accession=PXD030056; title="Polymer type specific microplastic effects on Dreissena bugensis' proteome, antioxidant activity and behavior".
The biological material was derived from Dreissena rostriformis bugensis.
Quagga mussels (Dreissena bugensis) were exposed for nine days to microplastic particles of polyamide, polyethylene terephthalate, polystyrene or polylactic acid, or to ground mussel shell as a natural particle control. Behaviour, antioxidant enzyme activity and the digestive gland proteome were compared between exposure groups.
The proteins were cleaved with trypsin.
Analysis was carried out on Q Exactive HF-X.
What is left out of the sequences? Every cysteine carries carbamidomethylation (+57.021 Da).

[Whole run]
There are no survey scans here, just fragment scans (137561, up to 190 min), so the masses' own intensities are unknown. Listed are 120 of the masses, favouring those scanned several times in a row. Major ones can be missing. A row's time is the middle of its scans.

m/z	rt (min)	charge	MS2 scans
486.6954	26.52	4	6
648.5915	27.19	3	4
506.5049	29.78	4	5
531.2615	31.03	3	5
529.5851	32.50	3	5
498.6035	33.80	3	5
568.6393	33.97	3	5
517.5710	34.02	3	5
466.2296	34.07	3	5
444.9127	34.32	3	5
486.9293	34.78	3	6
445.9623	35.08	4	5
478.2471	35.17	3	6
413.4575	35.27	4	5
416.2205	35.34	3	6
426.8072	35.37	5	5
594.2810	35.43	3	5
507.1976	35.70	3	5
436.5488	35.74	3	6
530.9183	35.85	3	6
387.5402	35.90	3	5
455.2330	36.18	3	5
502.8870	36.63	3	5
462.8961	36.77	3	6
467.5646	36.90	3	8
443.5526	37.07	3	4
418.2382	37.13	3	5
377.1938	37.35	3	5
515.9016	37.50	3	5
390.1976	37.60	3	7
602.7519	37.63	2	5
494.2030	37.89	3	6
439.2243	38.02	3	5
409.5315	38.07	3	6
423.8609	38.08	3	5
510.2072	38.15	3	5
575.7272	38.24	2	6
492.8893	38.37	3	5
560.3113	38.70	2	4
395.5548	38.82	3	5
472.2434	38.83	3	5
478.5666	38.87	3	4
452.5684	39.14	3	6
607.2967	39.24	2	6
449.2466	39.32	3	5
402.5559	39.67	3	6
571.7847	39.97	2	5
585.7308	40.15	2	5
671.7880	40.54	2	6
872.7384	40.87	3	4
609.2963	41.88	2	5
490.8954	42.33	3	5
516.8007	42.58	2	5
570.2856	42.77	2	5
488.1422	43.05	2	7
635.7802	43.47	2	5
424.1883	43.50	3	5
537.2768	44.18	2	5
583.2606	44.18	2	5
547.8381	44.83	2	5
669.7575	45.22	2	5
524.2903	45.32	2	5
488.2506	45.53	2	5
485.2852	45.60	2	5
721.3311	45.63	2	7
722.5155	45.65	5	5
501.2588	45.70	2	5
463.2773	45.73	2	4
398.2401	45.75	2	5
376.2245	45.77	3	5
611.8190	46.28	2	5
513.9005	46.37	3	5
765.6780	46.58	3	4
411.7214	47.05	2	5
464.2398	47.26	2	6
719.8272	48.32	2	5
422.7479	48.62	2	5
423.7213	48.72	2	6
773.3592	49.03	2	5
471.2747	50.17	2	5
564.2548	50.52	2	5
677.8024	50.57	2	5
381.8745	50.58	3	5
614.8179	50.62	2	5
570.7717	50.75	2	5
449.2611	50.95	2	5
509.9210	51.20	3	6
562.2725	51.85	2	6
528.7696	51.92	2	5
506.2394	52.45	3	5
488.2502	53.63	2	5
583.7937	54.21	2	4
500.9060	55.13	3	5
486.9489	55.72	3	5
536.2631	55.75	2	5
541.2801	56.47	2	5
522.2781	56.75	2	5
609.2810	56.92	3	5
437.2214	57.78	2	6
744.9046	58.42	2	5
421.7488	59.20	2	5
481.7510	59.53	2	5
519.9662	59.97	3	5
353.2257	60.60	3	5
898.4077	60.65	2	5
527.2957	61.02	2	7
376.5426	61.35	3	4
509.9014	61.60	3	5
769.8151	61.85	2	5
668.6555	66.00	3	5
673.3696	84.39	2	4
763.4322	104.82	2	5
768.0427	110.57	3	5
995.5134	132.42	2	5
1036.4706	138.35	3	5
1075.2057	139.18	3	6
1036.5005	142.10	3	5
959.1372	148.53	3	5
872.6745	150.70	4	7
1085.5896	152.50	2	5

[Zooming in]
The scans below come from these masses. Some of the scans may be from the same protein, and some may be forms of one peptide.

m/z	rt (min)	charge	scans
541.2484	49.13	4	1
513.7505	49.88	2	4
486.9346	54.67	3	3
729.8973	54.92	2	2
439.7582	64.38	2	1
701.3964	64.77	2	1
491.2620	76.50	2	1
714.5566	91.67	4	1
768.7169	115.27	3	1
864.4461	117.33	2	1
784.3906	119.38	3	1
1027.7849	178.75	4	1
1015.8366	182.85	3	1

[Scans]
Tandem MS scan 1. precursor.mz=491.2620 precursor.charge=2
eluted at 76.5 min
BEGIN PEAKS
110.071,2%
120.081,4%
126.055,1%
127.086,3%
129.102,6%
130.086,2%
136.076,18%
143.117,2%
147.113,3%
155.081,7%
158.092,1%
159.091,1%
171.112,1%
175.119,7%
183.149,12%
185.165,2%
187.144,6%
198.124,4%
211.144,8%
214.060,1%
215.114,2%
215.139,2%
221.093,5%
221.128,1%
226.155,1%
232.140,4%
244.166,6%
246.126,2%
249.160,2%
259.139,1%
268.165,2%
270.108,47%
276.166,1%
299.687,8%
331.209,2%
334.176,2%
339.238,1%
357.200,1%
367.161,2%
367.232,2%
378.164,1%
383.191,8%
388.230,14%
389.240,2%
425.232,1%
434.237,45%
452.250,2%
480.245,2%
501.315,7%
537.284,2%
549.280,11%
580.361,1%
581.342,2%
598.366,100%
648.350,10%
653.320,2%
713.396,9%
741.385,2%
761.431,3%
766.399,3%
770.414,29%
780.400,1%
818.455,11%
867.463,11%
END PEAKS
Annotation:
- y1, 175.119
- y2, 276.166
- y4, 549.280
- y5, 648.350
- y6, 761.431
- y7, 818.455
- b2, 221.093
- b3, 334.176
- y1-NH3, 158.092
- y2-NH3, 259.139
- imm Y, 136.076
Peptide call: YGLVCITR (confidence 95%)
Likely interfering peptide: LPGDPLGVGR [z=2] - b2 211.144, y2 232.140, b3 268.165, y3 331.209, b4 383.191, y4 388.230, b5 480.245, y5 501.315, y6 598.366, y7 713.396, y8 770.414, y9 867.463

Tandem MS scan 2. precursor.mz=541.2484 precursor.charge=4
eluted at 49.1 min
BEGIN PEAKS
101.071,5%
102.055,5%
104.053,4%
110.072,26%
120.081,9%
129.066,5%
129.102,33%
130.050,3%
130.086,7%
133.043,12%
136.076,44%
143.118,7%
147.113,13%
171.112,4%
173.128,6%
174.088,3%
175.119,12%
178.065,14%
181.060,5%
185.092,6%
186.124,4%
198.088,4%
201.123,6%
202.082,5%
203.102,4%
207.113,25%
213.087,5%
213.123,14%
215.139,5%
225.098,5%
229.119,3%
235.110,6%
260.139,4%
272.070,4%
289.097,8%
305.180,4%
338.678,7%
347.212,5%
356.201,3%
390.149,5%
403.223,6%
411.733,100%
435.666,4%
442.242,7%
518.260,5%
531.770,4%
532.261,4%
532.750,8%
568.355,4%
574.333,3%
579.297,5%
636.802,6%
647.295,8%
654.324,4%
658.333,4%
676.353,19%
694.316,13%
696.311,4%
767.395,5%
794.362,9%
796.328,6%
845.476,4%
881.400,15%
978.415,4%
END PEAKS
Annotation:
- y1, 147.113
- y3, 305.180
- y4, 442.242
- y5, 579.297
- y6, 676.353
- y6^2+, 338.678
- b2, 289.097
- b3, 390.149
- y1-H2O, 129.102
- y1-NH3, 130.086
- y2-H2O, 186.124
- y6-H2O, 658.333
- b2-NH3, 272.070
- a1, 133.043
- imm Q, 101.071
- imm H, 110.072
Peptide call: CQTPDCLHCSILPHHTGK via the M+1 peak (confidence 90%)

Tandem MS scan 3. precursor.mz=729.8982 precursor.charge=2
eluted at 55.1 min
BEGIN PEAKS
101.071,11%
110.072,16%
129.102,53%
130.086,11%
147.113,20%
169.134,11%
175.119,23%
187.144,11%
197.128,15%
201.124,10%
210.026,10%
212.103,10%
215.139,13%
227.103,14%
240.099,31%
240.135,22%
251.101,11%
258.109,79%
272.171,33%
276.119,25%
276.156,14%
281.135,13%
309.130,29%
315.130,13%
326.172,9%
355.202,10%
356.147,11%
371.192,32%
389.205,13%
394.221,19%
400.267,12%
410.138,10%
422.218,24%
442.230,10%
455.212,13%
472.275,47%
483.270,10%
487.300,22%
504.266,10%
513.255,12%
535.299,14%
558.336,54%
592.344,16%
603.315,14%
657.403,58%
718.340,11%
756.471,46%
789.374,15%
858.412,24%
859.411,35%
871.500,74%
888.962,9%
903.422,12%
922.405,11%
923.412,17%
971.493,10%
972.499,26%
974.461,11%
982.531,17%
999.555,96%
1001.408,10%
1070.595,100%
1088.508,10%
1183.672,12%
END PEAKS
Annotation:
- y1, 175.119
- y2, 272.171
- y3, 400.267
- y4, 487.300
- y5, 558.336
- y6, 657.403
- y7, 756.471
- y8, 871.500
- y9, 999.555
- y10, 1070.595
- y11, 1183.672
- y11^2+, 592.344
- b3, 276.119
- b4, 389.205
- b10, 972.499
- y9-NH3, 982.531
- b3-H2O, 258.109
- b4-H2O, 371.192
- b5-H2O, 442.230
- internal TL-CO, 187.144
- internal TL-H2O, 197.128
- internal TL, 215.139
- internal AQD, 315.130
- imm Q, 101.071
Peptide call: SSTLAQDVVASKPR (confidence 99%)

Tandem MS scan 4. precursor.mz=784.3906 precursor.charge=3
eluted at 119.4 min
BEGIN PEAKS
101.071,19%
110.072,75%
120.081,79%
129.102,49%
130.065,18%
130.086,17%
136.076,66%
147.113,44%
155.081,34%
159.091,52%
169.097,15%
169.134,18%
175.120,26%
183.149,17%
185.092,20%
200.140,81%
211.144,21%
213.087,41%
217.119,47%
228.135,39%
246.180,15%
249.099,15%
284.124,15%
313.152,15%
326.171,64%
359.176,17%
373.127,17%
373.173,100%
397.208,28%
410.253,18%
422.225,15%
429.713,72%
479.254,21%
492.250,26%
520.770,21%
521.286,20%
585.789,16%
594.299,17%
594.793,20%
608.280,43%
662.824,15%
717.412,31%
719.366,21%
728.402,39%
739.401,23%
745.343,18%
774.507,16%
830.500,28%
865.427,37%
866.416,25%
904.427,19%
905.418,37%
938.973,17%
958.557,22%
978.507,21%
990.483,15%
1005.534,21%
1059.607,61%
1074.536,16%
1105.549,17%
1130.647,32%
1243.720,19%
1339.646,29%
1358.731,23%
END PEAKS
Annotation:
- y1, 147.113
- y4, 422.225
- y5, 521.286
- y8, 865.427
- y9, 978.507
- b5, 608.280
- b6, 745.343
- b6^2+, 373.173
- b7^2+, 429.713
- b8^2+, 479.254
- b10^2+, 594.299
- y1-H2O, 129.102
- y1-NH3, 130.086
- y3-H2O^2+, 159.091
- b2-NH3, 249.099
- b9-H2O^2+, 520.770
- b10-NH3^2+, 585.789
- imm Q, 101.071
- imm H, 110.072
Peptide call: HQDNIHIVTEWITNEVSSTK (confidence 99%)

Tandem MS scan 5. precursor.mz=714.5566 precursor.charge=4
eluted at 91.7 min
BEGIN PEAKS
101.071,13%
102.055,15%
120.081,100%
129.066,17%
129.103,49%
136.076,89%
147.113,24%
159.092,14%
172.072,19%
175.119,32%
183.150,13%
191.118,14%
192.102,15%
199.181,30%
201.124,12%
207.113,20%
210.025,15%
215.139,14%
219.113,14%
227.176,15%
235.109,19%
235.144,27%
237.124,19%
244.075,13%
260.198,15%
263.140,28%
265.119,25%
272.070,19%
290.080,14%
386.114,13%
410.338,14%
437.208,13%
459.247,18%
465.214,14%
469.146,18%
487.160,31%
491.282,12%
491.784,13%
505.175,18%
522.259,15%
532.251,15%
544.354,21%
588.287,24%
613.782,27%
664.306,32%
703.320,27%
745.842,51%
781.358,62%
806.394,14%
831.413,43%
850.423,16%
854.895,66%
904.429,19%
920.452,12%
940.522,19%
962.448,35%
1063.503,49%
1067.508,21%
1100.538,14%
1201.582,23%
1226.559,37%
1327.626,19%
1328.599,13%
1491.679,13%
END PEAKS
Annotation: none made
Peptide call: unidentified

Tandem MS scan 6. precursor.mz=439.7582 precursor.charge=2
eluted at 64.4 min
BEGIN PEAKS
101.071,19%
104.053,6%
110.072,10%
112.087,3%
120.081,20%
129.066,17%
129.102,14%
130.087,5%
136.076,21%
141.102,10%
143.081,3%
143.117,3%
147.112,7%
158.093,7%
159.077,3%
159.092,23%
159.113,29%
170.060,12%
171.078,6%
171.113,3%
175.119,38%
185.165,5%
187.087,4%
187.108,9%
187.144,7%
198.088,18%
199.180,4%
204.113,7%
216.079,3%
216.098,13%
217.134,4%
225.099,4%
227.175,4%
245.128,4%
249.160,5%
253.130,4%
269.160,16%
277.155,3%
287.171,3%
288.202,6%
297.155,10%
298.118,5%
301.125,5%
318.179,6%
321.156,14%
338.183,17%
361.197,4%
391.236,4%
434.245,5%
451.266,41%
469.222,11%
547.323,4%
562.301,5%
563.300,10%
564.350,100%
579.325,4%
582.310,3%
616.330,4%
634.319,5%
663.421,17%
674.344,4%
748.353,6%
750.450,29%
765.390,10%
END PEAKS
Annotation:
- y1, 175.119
- y2, 338.183
- y3, 451.266
- y4, 564.350
- y5, 663.421
- y6, 750.450
- b2, 129.066
- b3, 216.098
- y1-NH3, 158.093
- y2-NH3, 321.156
- y3-NH3, 434.245
- y4-NH3, 547.323
- b3-H2O, 198.088
- b4-H2O, 297.155
- a2, 101.071
- internal AS, 159.077
- internal SV-CO, 159.113
- internal SV, 187.108
- internal IL-CO, 199.180
- internal IL, 227.175
- internal LY-CO, 249.160
- internal LY, 277.155
- imm R-NH3, 112.087
- imm Y, 136.076
Peptide call: GASVILYR (confidence 95%)

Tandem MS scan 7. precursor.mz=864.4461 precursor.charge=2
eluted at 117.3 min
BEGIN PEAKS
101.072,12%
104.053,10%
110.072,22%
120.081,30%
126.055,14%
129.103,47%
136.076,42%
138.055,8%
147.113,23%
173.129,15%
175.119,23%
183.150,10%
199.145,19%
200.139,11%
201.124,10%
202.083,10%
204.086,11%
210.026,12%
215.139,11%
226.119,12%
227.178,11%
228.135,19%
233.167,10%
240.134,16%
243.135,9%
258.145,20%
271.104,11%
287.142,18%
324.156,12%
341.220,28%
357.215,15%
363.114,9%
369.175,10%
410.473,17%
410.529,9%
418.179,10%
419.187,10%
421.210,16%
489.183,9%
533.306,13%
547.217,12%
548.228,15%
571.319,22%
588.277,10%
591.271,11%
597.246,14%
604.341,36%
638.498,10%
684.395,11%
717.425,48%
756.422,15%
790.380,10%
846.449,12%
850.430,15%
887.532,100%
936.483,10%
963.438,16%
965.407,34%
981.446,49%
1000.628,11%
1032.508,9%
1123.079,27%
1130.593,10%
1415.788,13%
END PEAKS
Annotation: none made
Peptide call: none found

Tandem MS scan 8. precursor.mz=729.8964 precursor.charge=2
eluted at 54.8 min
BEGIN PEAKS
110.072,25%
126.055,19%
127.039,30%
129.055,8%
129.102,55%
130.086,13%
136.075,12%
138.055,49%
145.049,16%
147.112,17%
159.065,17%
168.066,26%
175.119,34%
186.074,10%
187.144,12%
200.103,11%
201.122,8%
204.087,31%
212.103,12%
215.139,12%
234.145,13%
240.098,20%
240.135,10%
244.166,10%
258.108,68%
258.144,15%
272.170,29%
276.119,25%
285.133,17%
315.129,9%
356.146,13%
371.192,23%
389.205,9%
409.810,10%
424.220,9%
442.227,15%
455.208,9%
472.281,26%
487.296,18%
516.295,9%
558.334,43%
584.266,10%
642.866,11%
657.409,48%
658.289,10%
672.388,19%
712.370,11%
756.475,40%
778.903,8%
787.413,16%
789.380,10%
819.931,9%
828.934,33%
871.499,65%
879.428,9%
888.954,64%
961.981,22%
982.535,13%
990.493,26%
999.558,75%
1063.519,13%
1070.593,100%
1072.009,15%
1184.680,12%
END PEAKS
The same precursor as scan 3 and at about the same time. Recurring here: scan 3's y2, y4, y5, y6, y7, y8, y9 and y10.
Annotation:
- y1, 175.119
- y2, 272.170
- y4, 487.296
- y5, 558.334
- y6, 657.409
- y7, 756.475
- y8, 871.499
- y9, 999.558
- y10, 1070.593
- y12^2+, 642.866
- b3, 276.119
- b4, 389.205
- y9-NH3, 982.535
- b3-H2O, 258.108
- b4-H2O, 371.192
- b5-H2O, 442.227
- internal TL-CO, 187.144
- internal AQ, 200.103
- internal TL, 215.139
- internal VAS-H2O, 240.135
- internal VAS, 258.144
- internal AQD, 315.129
Peptide call: SSTLAQDVVASKPR (confidence 99%)

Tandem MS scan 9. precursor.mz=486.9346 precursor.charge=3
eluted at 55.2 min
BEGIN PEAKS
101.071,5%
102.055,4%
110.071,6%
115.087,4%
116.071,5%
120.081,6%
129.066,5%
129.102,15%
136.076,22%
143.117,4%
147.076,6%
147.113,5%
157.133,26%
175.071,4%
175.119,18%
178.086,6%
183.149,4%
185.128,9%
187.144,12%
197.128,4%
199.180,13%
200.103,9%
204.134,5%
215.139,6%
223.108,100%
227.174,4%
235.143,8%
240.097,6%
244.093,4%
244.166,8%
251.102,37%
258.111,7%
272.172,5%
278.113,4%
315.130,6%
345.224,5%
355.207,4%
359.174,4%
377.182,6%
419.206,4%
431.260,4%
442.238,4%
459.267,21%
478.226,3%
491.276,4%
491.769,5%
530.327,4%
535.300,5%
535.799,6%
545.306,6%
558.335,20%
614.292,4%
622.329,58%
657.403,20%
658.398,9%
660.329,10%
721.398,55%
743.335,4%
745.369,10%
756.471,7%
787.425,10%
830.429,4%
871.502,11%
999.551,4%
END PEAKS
The same neutral mass as scan 3, at another charge and at about the same time. Shared peaks include scan 3's y1, y2, y5, y6, y7, y8 and y9.
Annotation:
- y1, 175.119
- y2, 272.172
- y5, 558.335
- y6, 657.403
- y7, 756.471
- y8, 871.502
- y9, 999.551
- y10^2+, 535.799
- b2, 175.071
- y9-H2O^2+, 491.276
- y9-NH3^2+, 491.769
- b3-H2O, 258.111
- a2, 147.076
- imm Q, 101.071
Peptide call: SSTLAQDVVASKPR (confidence 99%)

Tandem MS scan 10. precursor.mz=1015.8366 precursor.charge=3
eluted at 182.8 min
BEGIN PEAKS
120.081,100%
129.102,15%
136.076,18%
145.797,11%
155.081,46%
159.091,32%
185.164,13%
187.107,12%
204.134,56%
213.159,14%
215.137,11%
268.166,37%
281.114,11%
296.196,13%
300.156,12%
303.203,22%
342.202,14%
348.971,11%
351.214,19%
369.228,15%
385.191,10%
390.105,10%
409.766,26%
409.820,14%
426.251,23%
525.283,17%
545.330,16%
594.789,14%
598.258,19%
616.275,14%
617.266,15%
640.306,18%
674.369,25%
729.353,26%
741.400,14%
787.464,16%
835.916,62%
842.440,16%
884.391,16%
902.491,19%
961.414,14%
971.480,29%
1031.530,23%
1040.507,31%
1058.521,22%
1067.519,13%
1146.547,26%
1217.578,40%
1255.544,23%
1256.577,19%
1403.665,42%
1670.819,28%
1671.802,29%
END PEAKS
Annotation:
- y2, 204.134
- y3, 303.203
- y5, 545.330
- y6, 674.369
- y7, 787.464
- y8, 902.491
- y9, 1031.530
- y10, 1146.547
- y11, 1217.578
- y12, 1403.665
- y15, 1670.819
- y15^2+, 835.916
- b6, 616.275
- b7, 729.353
- b8, 842.440
- b9, 971.480
- b10, 1058.521
- y1-H2O, 129.102
- y2-NH3, 187.107
- b6-H2O, 598.258
- b10-H2O, 1040.507
- internal PG, 155.081
- internal IV-CO, 185.164
- internal IV, 213.159
- internal AVP, 268.166
- internal DLL, 342.202
- internal CGGD, 390.105
- internal PGLWA, 525.283
- internal PGLWAD, 640.306
- imm F, 120.081
- imm W, 159.091
Peptide call: LLCGGDLLESFAVPGLWADEDIEEIVGK (confidence 99%)

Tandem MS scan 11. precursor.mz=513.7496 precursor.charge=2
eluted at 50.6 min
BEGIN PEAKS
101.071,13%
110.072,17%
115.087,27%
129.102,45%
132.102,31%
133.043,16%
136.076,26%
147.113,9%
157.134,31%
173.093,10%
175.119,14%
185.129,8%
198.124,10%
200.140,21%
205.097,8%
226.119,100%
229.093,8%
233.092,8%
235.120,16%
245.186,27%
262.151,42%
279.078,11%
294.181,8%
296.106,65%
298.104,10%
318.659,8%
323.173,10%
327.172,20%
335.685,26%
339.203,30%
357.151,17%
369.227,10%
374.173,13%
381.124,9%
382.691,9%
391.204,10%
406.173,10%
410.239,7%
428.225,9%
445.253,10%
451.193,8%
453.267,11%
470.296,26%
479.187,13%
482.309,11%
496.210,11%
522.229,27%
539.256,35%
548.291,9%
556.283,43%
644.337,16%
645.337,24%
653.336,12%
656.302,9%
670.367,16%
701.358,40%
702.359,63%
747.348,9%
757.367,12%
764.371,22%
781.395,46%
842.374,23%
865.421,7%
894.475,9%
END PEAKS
Annotation:
- y1, 147.113
- y6, 656.302
- y8, 842.374
- b2, 185.129
- y1-H2O, 129.102
- y2-H2O, 200.140
- a2, 157.134
- imm Y, 136.076
Peptide call: ALGESGYMAK (confidence 40%); alternatively none of these (confidence 60%)

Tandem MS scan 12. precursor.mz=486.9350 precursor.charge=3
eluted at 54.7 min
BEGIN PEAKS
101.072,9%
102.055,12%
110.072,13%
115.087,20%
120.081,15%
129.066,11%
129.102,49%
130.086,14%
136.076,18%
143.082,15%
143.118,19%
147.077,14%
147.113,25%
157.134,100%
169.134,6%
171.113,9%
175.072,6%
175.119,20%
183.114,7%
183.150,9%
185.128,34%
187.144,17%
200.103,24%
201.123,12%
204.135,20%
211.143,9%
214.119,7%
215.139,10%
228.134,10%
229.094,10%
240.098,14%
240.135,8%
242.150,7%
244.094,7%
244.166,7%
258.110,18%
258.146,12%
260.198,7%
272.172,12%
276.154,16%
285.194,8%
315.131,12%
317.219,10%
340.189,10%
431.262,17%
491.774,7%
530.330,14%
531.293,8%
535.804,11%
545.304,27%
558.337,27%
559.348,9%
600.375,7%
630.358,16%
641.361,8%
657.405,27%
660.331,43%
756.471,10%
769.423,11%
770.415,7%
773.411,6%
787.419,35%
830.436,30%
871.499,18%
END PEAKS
Same precursor as scan 9. Shared peaks include that scan's b2, y1, y2, y5, y6, y7, y8 and y10^2+.
Annotation:
- y1, 175.119
- y2, 272.172
- y5, 558.337
- y6, 657.405
- y7, 756.471
- y8, 871.499
- y10^2+, 535.804
- b2, 175.072
- y9-NH3^2+, 491.774
- b3-H2O, 258.110
- a2, 147.077
- imm Q, 101.072
Peptide call: SSTLAQDVVASKPR (confidence 99%)

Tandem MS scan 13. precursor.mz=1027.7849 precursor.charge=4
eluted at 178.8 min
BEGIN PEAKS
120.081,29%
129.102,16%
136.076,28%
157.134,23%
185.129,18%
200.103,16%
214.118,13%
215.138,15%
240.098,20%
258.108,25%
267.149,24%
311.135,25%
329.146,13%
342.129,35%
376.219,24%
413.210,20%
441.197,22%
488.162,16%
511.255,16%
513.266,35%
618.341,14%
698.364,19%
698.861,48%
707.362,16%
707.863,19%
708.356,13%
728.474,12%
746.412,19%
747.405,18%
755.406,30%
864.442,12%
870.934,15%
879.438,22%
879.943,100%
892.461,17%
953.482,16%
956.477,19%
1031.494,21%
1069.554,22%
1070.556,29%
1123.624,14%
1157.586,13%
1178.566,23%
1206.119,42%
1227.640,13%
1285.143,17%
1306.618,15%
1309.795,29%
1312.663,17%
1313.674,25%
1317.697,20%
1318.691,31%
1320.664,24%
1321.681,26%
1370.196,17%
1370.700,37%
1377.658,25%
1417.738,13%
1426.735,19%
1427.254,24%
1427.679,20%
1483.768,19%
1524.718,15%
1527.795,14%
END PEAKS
Annotation:
- y7, 728.474
- y12, 1309.795
- y20^2+, 1157.586
- y21^2+, 1206.119
- y23^2+, 1285.143
- y24^2+, 1320.664
- y25^2+, 1370.196
- y26^2+, 1426.735
- b2, 185.129
- b5, 513.266
- y1-H2O, 129.102
- y26-H2O^2+, 1417.738
- a2, 157.134
- internal EQA-H2O, 311.135
- internal EQA, 329.146
- imm F, 120.081
- y25^2+ 13C, 1370.700
Peptide call: AIEQAINSDTVLIVASAPQFCHSVMDPIEEIGALALRK via the M+1 peak (confidence 65%); alternatively AIEQAIN[Deamidated]SDTVLIVASAPQFCHSVMDPIEEIGALALRK (confidence 20%)

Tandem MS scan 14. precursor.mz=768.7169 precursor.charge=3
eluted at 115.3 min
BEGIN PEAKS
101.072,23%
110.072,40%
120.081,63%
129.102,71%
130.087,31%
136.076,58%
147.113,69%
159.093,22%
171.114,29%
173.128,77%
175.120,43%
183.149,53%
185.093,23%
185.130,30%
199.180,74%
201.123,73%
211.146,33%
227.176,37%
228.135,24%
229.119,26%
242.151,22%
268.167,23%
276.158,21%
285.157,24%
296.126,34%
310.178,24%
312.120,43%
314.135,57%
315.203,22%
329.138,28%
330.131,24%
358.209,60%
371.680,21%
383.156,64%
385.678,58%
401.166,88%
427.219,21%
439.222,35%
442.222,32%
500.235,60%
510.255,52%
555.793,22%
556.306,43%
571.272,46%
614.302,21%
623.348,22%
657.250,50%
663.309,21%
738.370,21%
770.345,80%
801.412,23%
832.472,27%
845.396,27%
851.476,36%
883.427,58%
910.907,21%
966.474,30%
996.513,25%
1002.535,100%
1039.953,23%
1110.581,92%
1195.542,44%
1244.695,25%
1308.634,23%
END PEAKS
Annotation: none made
Peptide call: not identified

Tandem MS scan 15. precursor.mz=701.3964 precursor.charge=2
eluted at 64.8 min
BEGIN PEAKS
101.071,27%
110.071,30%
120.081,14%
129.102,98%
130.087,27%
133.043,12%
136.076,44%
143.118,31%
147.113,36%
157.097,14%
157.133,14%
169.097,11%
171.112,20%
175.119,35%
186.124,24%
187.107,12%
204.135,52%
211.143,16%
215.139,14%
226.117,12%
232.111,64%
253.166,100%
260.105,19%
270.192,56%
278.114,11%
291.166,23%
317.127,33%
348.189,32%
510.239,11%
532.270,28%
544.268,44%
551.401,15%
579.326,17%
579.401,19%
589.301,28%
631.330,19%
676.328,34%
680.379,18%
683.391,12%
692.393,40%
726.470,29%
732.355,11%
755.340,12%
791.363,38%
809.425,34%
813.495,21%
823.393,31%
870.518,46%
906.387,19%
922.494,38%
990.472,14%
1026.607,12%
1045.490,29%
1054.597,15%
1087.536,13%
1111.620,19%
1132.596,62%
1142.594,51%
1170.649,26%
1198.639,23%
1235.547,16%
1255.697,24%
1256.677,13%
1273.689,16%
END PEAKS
Annotation:
- y1, 147.113
- y2, 204.135
- y3, 291.166
- y4, 348.189
- y6, 532.270
- y7, 589.301
- y8, 676.328
- y9, 823.393
- y12, 1132.596
- b2, 270.192
- b5, 579.401
- b6, 726.470
- b7, 813.495
- b8, 870.518
- b10, 1054.597
- b11, 1111.620
- b12, 1198.639
- b13, 1255.697
- y1-H2O, 129.102
- y1-NH3, 130.087
- y2-H2O, 186.124
- y2-NH3, 187.107
- b2-NH3, 253.166
- a5, 551.401
- a10, 1026.607
- parent-H2O^2+, 692.393
- internal PI, 211.143
- imm F, 120.081
Peptide call: LRPIVFSGPSGSGK (confidence 99%)

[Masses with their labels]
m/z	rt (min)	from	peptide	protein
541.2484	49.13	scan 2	CQTPDCLHCSILPHHTGK via the M+1 peak	sphinganine-1-phosphate aldolase (A0A9D3Z223)
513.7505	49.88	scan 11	ALGESGYMAK (only a guess)	a variant or close relative of sphinganine-1-phosphate aldolase (A0A9D3Z223), if the peptide is right
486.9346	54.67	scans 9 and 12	SSTLAQDVVASKPR	sphinganine-1-phosphate aldolase (A0A9D3Z223)
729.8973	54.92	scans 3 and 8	SSTLAQDVVASKPR	sphinganine-1-phosphate aldolase (A0A9D3Z223)
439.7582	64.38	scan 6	GASVILYR	sphinganine-1-phosphate aldolase (A0A9D3Z223)
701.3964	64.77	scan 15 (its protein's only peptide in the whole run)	LRPIVFSGPSGSGK	guanylate kinase (A0A9D4DL21) (rests on one peptide)
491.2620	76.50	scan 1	YGLVCITR	Nicotinamide-nucleotide adenylyltransferase (A0A9D4EXC6)
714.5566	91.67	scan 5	unknown	-
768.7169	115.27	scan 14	unknown	-
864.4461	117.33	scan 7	unknown	-
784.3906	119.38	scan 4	HQDNIHIVTEWITNEVSSTK	Nicotinamide-nucleotide adenylyltransferase (A0A9D4EXC6)
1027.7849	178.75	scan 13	AIEQAINSDTVLIVASAPQFCHSVMDPIEEIGALALRK via the M+1 peak (uncertain)	sphinganine-1-phosphate aldolase (A0A9D3Z223)
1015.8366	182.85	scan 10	LLCGGDLLESFAVPGLWADEDIEEIVGK	Nicotinamide-nucleotide adenylyltransferase (A0A9D4EXC6)

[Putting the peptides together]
- Scans 1, 4 and 10: 3 peptides of Nicotinamide-nucleotide adenylyltransferase (DPMN_166689, A0A9D4EXC6, Dreissena polymorpha). These scans cover residues 152-187 and 205-224 of its 263 residues.
- Scans 2, 3, 6, 8, 9, 12 and 13: 4 peptides of sphinganine-1-phosphate aldolase (DPMN_068929, A0A9D3Z223, Dreissena polymorpha). These scans cover residues 62-75, 257-294, 345-352 and 464-481 of its 538 residues. Scan 11 may belong here too.